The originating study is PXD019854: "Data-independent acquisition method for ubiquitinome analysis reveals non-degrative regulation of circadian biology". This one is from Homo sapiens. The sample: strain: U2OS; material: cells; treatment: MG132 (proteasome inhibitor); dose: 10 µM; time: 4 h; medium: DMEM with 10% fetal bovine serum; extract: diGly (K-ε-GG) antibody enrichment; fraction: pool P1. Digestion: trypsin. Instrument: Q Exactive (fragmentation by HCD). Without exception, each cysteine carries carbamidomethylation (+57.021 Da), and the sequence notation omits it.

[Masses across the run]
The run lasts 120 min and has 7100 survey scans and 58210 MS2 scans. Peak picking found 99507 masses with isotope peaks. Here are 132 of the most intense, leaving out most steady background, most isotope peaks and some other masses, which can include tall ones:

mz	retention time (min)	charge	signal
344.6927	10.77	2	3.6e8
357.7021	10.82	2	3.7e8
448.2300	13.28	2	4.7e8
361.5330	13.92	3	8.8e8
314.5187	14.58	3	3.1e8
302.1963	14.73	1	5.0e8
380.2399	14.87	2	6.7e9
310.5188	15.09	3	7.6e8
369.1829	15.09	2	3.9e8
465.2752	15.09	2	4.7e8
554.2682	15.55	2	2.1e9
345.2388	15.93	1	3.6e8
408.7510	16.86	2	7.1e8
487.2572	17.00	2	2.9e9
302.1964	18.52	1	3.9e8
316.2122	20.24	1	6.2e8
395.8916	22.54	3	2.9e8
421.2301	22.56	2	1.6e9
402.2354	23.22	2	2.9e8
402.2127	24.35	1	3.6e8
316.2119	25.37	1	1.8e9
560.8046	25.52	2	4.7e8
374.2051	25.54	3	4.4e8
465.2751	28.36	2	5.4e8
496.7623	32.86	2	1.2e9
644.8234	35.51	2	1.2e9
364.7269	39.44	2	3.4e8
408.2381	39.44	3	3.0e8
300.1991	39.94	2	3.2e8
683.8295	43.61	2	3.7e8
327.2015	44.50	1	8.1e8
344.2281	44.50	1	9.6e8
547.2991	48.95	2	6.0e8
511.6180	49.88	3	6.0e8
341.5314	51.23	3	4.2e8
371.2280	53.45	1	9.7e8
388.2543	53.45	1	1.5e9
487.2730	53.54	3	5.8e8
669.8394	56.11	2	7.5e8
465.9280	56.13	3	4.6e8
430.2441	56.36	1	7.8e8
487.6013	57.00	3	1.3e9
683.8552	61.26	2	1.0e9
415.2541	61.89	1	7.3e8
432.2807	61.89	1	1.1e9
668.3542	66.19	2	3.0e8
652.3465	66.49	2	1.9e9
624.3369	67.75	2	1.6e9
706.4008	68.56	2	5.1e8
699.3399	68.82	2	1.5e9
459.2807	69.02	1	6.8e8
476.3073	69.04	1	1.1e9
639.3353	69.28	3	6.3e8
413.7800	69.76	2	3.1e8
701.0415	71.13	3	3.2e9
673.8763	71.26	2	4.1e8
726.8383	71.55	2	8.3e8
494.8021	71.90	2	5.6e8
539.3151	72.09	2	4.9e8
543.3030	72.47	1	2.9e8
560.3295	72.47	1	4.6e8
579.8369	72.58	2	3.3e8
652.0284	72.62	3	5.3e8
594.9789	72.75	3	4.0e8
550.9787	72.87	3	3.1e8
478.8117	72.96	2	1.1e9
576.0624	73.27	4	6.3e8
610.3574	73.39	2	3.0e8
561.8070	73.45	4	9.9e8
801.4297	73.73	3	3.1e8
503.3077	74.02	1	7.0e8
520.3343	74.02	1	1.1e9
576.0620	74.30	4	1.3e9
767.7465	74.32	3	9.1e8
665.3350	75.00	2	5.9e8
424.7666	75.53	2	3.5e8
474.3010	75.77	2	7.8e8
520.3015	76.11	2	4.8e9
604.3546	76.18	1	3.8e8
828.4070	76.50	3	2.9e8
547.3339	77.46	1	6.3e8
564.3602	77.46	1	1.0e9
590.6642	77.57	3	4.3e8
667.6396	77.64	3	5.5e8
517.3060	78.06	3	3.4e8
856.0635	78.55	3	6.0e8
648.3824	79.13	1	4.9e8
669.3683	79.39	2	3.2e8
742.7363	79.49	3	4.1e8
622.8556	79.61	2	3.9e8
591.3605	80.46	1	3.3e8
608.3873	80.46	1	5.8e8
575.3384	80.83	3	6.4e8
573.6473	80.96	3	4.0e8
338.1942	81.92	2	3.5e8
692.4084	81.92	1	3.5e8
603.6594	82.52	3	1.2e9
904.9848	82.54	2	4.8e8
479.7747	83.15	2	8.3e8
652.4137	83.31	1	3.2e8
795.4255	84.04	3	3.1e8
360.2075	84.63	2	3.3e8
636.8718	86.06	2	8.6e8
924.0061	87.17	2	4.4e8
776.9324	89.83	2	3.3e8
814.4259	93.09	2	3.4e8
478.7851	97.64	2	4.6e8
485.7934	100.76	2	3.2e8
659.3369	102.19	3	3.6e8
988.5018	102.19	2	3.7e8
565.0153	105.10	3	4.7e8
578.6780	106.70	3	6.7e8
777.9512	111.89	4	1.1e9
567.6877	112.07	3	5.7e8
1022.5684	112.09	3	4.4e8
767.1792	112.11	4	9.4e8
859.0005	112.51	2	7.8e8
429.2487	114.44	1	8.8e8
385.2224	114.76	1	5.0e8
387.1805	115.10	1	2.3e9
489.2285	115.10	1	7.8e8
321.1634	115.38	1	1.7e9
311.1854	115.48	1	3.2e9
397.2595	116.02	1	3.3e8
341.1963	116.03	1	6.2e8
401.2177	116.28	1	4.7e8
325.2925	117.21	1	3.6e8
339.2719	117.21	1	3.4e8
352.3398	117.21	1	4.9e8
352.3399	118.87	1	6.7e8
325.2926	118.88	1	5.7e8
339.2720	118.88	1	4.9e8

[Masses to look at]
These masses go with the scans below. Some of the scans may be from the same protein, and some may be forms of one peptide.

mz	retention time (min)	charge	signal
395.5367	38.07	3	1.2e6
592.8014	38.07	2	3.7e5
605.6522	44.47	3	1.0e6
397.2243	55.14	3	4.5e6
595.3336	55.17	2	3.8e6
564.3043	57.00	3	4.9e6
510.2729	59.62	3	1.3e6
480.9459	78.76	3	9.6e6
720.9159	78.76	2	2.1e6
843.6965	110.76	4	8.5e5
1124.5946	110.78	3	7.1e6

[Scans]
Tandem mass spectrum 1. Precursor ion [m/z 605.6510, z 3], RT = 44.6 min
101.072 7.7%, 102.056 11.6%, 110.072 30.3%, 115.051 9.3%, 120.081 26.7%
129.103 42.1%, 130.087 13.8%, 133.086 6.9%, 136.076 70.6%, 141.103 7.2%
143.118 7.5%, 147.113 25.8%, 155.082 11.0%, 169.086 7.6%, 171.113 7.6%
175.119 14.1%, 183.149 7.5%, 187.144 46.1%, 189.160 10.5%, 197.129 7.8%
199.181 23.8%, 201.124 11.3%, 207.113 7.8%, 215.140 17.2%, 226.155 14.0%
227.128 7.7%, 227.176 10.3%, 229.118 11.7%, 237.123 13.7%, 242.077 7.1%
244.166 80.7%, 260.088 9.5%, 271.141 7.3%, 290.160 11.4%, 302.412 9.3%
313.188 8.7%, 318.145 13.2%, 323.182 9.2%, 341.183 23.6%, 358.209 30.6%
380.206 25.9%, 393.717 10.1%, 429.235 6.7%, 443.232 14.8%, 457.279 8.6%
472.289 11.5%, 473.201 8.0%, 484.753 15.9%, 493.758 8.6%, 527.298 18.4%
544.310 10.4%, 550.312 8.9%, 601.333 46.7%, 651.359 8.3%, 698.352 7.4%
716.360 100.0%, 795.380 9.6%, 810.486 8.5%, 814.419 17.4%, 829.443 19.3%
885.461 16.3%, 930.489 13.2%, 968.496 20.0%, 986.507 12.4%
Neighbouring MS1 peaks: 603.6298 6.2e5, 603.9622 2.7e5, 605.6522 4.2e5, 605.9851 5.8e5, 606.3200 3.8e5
Ranking:
1. K[+114.0429]HGLTYATIDGSVNPK: 0.99
Peak assignments:
- 110.072: immonium H
- 129.103: y1-H2O
- 130.087: y1-NH3
- 136.076: immonium Y
- 143.118: GL-CO internal
- 147.113: y1
- 171.113: GL internal
- 187.144: LT-CO internal
- 197.129: LT-H2O internal
- 201.124: ID-CO internal
- 215.140: LT internal
- 226.155: y2-H2O
- 229.118: ID internal
- 242.077: DGS-H2O internal
- 244.166: y2
- 260.088: DGS internal
- 341.183: y3-NH3
- 358.209: y3
- 380.206: b2
- 443.232: b7++
- 457.279: y4
- 484.753: b8-H2O++
- 493.758: b8++
- 544.310: y5
- 550.312: b4
- 601.333: y6
- 651.359: b5
- 698.352: y7-H2O
- 716.360: y7
- 814.419: b6
- 829.443: y8
- 885.461: b7
- 930.489: y9
- 968.496: b8-H2O
- 986.507: b8

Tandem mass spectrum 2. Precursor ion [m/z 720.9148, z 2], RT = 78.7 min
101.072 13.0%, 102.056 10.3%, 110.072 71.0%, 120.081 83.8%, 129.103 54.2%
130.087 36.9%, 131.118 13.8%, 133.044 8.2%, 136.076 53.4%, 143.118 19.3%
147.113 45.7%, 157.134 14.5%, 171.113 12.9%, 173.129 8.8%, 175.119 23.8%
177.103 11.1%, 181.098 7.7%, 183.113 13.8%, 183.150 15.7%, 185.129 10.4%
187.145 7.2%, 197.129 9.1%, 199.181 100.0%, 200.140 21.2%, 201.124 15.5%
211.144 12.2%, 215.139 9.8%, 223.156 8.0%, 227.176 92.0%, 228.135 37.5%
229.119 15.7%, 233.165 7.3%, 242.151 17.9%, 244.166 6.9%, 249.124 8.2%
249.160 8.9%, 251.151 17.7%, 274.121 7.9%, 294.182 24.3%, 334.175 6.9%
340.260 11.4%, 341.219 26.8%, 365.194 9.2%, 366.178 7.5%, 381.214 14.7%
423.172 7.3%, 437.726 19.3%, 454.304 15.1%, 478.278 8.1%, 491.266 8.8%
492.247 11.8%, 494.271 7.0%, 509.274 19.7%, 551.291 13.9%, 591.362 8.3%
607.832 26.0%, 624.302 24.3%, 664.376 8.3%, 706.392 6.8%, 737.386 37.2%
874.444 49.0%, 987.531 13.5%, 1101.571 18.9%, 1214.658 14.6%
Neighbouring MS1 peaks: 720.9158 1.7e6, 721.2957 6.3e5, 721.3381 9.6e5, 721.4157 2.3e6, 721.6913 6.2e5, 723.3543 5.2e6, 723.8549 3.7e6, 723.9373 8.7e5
Ranking:
1. LLLNLHLDQSFK: 0.99
Peak assignments:
- 101.072: immonium Q
- 110.072: immonium H
- 120.081: immonium F
- 129.103: y1-H2O
- 130.087: y1-NH3
- 147.113: y1
- 199.181: a2
- 200.140: LN-CO internal
- 201.124: LD-CO internal
- 223.156: LH-CO internal
- 227.176: b2
- 228.135: LN internal
- 229.119: LD internal
- 251.151: LH internal
- 294.182: y2
- 340.260: b3
- 341.219: LLN internal
- 365.194: NLH internal
- 366.178: HLD internal
- 381.214: y3
- 437.726: y7++
- 454.304: b4
- 478.278: LNLH internal
- 491.266: y4-H2O
- 492.247: y4-NH3
- 494.271: y8++
- 509.274: y4
- 551.291: y9++
- 607.832: y10++
- 624.302: y5
- 664.376: y11++
- 737.386: y6
- 874.444: y7
- 987.531: y8
- 1101.571: y9
- 1214.658: y10

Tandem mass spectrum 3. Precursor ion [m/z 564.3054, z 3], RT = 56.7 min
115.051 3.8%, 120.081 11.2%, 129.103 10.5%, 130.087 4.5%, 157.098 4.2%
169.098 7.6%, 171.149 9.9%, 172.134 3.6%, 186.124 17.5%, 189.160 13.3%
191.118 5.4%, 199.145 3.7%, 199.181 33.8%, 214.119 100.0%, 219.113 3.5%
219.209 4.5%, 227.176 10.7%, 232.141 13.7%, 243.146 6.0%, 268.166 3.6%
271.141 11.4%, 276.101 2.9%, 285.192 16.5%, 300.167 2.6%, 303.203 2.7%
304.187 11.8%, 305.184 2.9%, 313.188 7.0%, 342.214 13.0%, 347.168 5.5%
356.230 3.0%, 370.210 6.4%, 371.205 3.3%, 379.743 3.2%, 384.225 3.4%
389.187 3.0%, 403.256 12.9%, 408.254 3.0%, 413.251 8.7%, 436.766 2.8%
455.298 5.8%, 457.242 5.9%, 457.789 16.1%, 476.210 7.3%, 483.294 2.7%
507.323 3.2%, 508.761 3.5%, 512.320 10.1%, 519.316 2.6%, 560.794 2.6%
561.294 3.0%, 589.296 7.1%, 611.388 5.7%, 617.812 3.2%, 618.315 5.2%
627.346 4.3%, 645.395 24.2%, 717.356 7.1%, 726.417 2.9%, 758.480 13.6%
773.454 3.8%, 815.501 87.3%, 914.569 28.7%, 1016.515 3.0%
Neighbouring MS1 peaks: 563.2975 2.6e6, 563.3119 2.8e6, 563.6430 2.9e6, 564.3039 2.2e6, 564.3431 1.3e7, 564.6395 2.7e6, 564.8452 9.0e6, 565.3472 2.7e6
Ranking: no reliable match

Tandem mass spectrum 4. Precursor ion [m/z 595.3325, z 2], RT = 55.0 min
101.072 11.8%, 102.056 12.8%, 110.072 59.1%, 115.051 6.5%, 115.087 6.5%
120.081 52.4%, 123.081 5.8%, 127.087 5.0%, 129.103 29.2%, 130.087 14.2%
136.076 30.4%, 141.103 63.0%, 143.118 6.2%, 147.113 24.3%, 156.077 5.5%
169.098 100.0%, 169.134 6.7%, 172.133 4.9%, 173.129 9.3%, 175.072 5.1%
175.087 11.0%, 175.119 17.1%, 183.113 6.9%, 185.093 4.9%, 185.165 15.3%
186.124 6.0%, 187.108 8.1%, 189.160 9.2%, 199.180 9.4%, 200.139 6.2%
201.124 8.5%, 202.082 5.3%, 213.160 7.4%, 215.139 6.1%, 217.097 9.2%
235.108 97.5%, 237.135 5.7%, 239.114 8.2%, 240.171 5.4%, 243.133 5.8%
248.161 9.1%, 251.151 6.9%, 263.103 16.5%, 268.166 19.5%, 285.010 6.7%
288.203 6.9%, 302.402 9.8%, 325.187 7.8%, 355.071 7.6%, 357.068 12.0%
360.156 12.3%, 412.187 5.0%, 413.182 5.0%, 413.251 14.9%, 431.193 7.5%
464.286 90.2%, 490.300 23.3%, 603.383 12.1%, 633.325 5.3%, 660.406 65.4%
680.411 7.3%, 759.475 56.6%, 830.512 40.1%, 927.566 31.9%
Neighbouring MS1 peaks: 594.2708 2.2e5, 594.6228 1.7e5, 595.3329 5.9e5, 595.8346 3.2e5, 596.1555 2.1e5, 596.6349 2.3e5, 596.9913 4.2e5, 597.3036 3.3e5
Ranking:
1. DFPAVGLK[+114.0429]TK: 0.99
Peak assignments:
- 120.081: immonium F
- 129.103: y1-H2O
- 130.087: y1-NH3
- 141.103: PA-CO internal
- 147.113: y1
- 169.098: PA internal
- 235.108: a2
- 248.161: y2
- 263.103: b2
- 268.166: PAV internal
- 325.187: PAVG internal
- 360.156: b3
- 413.182: b4-H2O
- 413.251: GLK[+114.0429] internal
- 431.193: b4
- 464.286: y8++
- 490.300: y3
- 603.383: y4
- 660.406: y5
- 680.411: PAVGLK[+114.0429] internal
- 759.475: y6
- 830.512: y7
- 927.566: y8

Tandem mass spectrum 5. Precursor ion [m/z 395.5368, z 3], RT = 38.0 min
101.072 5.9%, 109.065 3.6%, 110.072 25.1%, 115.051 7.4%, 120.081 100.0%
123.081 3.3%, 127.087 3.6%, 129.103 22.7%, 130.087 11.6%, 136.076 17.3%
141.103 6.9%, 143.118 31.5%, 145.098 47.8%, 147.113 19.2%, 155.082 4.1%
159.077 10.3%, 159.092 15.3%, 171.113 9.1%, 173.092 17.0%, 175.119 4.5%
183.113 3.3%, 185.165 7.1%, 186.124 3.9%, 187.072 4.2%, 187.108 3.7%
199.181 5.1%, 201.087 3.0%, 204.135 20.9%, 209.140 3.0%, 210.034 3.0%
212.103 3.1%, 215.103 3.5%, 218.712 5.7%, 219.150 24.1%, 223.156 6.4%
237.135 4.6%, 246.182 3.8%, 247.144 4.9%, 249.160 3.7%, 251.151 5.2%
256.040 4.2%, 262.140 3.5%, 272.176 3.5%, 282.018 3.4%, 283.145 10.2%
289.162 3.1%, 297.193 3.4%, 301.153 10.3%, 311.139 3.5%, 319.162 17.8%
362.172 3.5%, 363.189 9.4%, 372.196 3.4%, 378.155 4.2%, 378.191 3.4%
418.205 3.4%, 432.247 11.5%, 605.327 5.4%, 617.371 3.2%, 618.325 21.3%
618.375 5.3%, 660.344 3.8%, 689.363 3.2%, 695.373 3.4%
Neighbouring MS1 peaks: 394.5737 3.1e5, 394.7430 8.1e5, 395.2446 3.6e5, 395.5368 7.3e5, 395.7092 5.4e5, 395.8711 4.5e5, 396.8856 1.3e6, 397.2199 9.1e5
Ranking:
1. FVDAFK[+114.0429]TDK: 0.99
Peak assignments:
- 120.081: immonium F
- 129.103: y1-H2O
- 130.087: y1-NH3
- 147.113: y1
- 173.092: y3-H2O++
- 219.150: a2
- 247.144: b2
- 262.140: y2
- 362.172: b3
- 363.189: y3
- 605.327: y4

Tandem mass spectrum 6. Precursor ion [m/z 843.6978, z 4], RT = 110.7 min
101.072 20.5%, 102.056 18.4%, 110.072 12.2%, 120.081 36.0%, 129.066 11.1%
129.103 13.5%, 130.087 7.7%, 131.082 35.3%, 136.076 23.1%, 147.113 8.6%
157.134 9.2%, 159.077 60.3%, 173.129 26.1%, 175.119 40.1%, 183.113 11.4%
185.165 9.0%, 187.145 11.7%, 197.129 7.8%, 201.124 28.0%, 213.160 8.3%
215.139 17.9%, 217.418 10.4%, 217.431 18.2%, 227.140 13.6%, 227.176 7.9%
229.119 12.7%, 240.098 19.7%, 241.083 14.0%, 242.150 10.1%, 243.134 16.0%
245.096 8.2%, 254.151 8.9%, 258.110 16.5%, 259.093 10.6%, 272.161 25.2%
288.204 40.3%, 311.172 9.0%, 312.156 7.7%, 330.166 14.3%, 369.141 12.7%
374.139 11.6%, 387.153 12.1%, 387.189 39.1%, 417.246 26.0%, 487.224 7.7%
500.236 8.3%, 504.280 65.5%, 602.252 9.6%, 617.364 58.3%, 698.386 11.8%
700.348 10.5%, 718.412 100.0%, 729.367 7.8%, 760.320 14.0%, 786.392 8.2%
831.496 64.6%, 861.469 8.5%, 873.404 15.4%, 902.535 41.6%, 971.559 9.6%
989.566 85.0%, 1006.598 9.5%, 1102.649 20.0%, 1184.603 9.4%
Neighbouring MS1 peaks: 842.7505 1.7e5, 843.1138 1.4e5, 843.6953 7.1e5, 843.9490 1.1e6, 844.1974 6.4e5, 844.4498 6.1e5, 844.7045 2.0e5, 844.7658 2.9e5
Ranking:
1. SALDPM[+15.9949]ELK[+114.0429]GEGLVLSLEEQLSALTLSELR: 0.99
Peak assignments:
- 101.072: immonium Q
- 102.056: immonium E
- 131.082: a2
- 159.077: b2
- 173.129: LS-CO internal
- 175.119: y1
- 183.113: LS-H2O internal
- 185.165: LV-CO internal
- 187.145: LT-CO internal
- 197.129: LT-H2O internal
- 201.124: LS internal
- 213.160: LV internal
- 215.139: LT internal
- 229.119: LD internal
- 240.098: EQ-H2O internal
- 241.083: EE-H2O internal
- 242.150: QL internal
- 243.134: EL internal
- 245.096: PM[+15.9949] internal
- 254.151: b3-H2O
- 258.110: EQ internal
- 259.093: EE internal
- 272.161: b3
- 288.204: y2
- 312.156: SLE-H2O internal
- 330.166: SLE internal
- 369.141: EEQ-H2O internal
- 374.139: PM[+15.9949]E internal
- 387.153: EEQ internal
- 387.189: b4
- 417.246: y3
- 487.224: PM[+15.9949]EL internal
- 500.236: LEEQ internal
- 504.280: y4
- 617.364: y5
- 718.412: y6
- 729.367: PM[+15.9949]ELK[+114.0429] internal
- 760.320: b7
- 831.496: y7
- 873.404: b8
- 902.535: y8
- 971.559: y9-H2O
- 989.566: y9
- 1102.649: y10

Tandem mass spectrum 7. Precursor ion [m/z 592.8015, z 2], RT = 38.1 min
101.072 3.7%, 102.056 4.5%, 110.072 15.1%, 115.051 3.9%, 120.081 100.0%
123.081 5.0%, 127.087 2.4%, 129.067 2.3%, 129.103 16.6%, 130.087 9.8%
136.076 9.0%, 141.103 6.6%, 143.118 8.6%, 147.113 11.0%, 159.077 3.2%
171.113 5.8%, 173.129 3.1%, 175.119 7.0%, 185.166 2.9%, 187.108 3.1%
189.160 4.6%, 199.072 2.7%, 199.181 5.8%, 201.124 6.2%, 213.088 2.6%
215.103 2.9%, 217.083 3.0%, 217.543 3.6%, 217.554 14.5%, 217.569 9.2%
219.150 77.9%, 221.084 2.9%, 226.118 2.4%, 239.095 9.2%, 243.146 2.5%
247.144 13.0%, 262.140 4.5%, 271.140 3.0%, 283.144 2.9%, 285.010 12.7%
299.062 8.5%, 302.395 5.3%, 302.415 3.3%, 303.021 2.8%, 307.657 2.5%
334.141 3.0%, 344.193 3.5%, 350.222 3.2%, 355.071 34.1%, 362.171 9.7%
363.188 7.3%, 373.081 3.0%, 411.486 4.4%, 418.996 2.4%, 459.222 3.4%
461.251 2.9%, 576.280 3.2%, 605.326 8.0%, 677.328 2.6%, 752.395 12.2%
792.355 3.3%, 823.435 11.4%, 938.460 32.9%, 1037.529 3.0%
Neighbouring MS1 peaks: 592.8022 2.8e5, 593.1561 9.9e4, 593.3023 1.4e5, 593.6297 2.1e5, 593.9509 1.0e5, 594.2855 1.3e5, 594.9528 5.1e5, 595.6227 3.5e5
Same neutral mass as scan 5, in a different charge state and at about the same time. The peaks in common include that scan's b2, b3, y1, y2, y3 and y4.
Ranking:
1. FVDAFK[+114.0429]TDK: 0.99
Peak assignments:
- 120.081: immonium F
- 129.103: y1-H2O
- 130.087: y1-NH3
- 147.113: y1
- 187.108: VD-CO internal
- 199.072: TD-H2O internal
- 215.103: VD internal
- 217.083: TD internal
- 219.150: a2
- 247.144: b2
- 262.140: y2
- 334.141: DAF internal
- 344.193: K[+114.0429]T internal
- 362.171: b3
- 363.188: y3
- 459.222: K[+114.0429]TD internal
- 461.251: AFK[+114.0429] internal
- 576.280: DAFK[+114.0429] internal
- 605.326: y4
- 752.395: y5
- 823.435: y6
- 938.460: y7
- 1037.529: y8

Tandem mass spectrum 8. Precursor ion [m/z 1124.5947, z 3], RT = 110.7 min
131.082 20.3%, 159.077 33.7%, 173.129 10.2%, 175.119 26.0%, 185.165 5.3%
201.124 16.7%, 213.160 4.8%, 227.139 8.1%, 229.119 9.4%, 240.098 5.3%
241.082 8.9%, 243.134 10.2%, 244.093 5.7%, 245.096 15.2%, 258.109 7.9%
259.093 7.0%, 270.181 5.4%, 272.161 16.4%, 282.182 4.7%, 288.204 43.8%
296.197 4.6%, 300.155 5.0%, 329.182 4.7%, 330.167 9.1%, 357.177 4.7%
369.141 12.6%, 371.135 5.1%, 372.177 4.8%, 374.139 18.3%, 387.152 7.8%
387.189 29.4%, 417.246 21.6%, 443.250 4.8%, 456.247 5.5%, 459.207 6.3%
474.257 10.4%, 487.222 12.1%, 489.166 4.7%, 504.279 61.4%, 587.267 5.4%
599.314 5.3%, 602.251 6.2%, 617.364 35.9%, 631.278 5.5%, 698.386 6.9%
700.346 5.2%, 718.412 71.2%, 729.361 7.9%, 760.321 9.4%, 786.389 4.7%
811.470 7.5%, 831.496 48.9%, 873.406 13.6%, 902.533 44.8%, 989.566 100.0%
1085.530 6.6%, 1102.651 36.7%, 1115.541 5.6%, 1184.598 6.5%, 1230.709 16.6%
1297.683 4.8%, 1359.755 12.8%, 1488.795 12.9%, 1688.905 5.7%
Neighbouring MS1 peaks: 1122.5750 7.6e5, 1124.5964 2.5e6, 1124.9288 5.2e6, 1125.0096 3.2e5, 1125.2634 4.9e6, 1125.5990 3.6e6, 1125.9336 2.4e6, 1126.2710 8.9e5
The same neutral mass as scan 6, at another charge and at about the same time. Recurring here: that scan's y3, y4, y5, y6, y7, y8, y9 and y10.
Ranking:
1. SALDPM[+15.9949]ELK[+114.0429]GEGLVLSLEEQLSALTLSELR: 0.99
Peak assignments:
- 131.082: a2
- 159.077: b2
- 173.129: LS-CO internal
- 175.119: y1
- 185.165: LV-CO internal
- 201.124: LS internal
- 213.160: LV internal
- 229.119: LD internal
- 240.098: EQ-H2O internal
- 241.082: EE-H2O internal
- 243.134: EL internal
- 244.093: GEG internal
- 245.096: PM[+15.9949] internal
- 258.109: EQ internal
- 259.093: EE internal
- 270.181: GLV internal
- 272.161: b3
- 288.204: y2
- 300.155: ALD internal
- 329.182: QLS internal
- 330.167: SLE internal
- 357.177: GEGL internal
- 369.141: EEQ-H2O internal
- 372.177: LEE internal
- 374.139: PM[+15.9949]E internal
- 387.152: EEQ internal
- 387.189: b4
- 417.246: y3
- 443.250: LSLE internal
- 459.207: SLEE internal
- 487.222: PM[+15.9949]EL internal
- 489.166: DPM[+15.9949]E internal
- 504.279: y4
- 617.364: y5
- 631.278: b6
- 718.412: y6
- 729.361: PM[+15.9949]ELK[+114.0429] internal
- 760.321: b7
- 786.389: PM[+15.9949]ELK[+114.0429]G internal
- 831.496: y7
- 873.406: b8
- 902.533: y8
- 989.566: y9
- 1102.651: y10
- 1115.541: b9
- 1230.709: y11
- 1359.755: y12
- 1488.795: y13
- 1688.905: y15

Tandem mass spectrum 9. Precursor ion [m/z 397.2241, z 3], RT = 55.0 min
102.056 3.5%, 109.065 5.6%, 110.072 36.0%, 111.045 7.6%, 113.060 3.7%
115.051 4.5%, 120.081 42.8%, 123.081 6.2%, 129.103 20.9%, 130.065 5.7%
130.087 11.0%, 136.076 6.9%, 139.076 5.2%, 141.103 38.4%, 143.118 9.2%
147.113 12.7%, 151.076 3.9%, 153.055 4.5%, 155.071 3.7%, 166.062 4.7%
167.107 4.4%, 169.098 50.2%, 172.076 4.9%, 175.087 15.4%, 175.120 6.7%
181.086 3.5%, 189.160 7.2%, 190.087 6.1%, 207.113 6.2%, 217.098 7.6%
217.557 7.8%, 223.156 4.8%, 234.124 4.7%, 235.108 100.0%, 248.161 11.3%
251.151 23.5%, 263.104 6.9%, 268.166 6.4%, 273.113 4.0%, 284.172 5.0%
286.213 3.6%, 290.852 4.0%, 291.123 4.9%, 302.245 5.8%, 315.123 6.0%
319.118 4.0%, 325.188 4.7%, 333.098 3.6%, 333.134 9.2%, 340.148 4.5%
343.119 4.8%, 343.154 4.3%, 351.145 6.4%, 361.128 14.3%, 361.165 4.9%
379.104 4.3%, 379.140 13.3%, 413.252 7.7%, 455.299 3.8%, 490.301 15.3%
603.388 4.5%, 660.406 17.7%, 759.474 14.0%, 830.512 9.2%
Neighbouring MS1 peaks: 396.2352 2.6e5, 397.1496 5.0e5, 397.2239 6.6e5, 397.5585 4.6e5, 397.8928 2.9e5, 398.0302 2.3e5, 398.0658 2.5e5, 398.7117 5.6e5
The same neutral mass as scan 4, in a different charge state and at about the same time. Recurring here: that scan's b2, y1, y2, y3, y4, y5, y6 and y7.
Ranking:
1. DFPAVGLK[+114.0429]TK: 0.99
Peak assignments:
- 120.081: immonium F
- 129.103: y1-H2O
- 130.087: y1-NH3
- 147.113: y1
- 235.108: a2
- 248.161: y2
- 263.104: b2
- 268.166: PAV internal
- 325.188: PAVG internal
- 413.252: GLK[+114.0429] internal
- 490.301: y3
- 603.388: y4
- 660.406: y5
- 759.474: y6
- 830.512: y7

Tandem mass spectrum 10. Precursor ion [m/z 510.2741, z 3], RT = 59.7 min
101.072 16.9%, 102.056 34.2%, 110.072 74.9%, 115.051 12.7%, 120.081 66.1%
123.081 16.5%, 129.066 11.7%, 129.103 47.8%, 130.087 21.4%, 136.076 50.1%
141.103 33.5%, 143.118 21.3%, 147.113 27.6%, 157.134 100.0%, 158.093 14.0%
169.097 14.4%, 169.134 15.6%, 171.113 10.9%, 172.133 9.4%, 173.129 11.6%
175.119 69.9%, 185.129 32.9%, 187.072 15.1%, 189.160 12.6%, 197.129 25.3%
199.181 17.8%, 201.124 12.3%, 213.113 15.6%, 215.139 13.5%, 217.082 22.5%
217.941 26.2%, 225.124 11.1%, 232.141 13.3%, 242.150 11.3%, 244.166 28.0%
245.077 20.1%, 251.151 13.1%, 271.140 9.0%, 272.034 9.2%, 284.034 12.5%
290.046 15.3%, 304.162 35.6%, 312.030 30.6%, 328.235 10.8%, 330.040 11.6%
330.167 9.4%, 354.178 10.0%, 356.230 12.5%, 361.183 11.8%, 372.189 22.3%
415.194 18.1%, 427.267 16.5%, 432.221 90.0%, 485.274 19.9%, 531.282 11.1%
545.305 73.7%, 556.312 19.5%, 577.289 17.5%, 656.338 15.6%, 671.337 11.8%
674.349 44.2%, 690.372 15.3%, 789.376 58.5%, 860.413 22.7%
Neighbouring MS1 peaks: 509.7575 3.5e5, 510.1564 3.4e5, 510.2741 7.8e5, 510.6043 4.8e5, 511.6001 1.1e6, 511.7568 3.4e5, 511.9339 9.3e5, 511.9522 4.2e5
Ranking:
1. ALK[+114.0429]ELADELQER: 0.90
Peak assignments:
- 101.072: immonium Q
- 102.056: immonium E
- 157.134: a2
- 158.093: y1-NH3
- 175.119: y1
- 185.129: b2
- 304.162: y2
- 415.194: y3-NH3
- 427.267: b3
- 432.221: y3
- 485.274: LK[+114.0429]E internal
- 545.305: y4
- 556.312: b4
- 656.338: y5-H2O
- 674.349: y5
- 789.376: y6
- 860.413: y7

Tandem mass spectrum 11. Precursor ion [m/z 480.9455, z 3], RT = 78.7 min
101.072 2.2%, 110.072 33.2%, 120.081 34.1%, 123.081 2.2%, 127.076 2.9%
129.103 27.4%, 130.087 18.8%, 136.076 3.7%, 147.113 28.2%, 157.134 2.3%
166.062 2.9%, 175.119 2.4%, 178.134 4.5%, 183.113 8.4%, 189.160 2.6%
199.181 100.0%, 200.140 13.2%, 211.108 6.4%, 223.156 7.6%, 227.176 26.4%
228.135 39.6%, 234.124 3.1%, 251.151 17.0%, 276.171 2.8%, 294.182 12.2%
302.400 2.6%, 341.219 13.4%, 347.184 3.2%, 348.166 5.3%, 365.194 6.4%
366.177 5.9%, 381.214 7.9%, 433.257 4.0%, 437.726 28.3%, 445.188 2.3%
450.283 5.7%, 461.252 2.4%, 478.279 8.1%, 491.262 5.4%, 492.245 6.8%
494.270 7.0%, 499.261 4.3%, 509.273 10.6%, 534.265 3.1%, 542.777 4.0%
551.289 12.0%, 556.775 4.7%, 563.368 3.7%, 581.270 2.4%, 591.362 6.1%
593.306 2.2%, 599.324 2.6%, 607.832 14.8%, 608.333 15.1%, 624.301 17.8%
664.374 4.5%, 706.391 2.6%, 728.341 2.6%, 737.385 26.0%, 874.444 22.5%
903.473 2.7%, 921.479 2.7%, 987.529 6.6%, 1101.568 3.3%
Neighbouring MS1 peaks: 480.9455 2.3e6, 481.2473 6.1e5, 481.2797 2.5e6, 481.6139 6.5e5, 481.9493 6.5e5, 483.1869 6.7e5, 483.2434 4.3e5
Same neutral mass as scan 2, at another charge and at about the same time. The peaks in common include that scan's y7, y7++, y8, y8++, y9, y9++, y10++ and y11++.
Ranking:
1. LLLNLHLDQSFK: 0.99
Peak assignments:
- 101.072: immonium Q
- 110.072: immonium H
- 120.081: immonium F
- 129.103: y1-H2O
- 130.087: y1-NH3
- 147.113: y1
- 199.181: a2
- 200.140: LN-CO internal
- 223.156: LH-CO internal
- 227.176: b2
- 228.135: LN internal
- 251.151: LH internal
- 276.171: y2-H2O
- 294.182: y2
- 341.219: LLN internal
- 365.194: NLH internal
- 366.177: HLD internal
- 381.214: y3
- 437.726: y7++
- 478.279: LNLH internal
- 491.262: y4-H2O
- 492.245: y4-NH3
- 494.270: y8++
- 509.273: y4
- 542.777: y9-NH3++
- 551.289: y9++
- 599.324: y10-NH3++
- 607.832: y10++
- 608.333: y10++ M+1
- 624.301: y5
- 664.374: y11++
- 737.385: y6
- 874.444: y7
- 987.529: y8
- 1101.568: y9

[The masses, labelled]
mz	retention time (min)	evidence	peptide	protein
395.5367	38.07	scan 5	FVDAFK[+114.0429]TDK	C1GALT1
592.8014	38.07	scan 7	FVDAFK[+114.0429]TDK	C1GALT1
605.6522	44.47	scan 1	K[+114.0429]HGLTYATIDGSVNPK	TTF2
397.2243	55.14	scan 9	DFPAVGLK[+114.0429]TK	C1GALT1
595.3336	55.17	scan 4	DFPAVGLK[+114.0429]TK	C1GALT1
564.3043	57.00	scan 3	no label	-
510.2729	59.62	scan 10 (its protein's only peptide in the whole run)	ALK[+114.0429]ELADELQER	TRIM58 (rests on one peptide)
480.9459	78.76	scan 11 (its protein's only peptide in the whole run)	LLLNLHLDQSFK	QSER1 (rests on one peptide)
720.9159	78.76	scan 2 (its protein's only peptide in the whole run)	LLLNLHLDQSFK	QSER1 (rests on one peptide)
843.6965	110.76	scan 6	SALDPM[+15.9949]ELK[+114.0429]GEGLVLSLEEQLSALTLSELR	TTF2
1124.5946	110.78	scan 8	SALDPM[+15.9949]ELK[+114.0429]GEGLVLSLEEQLSALTLSELR	TTF2

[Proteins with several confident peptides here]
- Scans 1, 6 and 8: 2 peptides of Transcription termination factor 2 (TTF2, Q9UNY4). These scans cover residues 935-964 and 1031-1046 of its 1162 residues.
- Scans 4, 5, 7 and 9: 2 peptides of Glycoprotein-N-acetylgalactosamine 3-beta-galactosyltransferase 1 (C1GALT1, Q9NS00). These scans cover residues 128-137 and 223-231 of its 363 residues.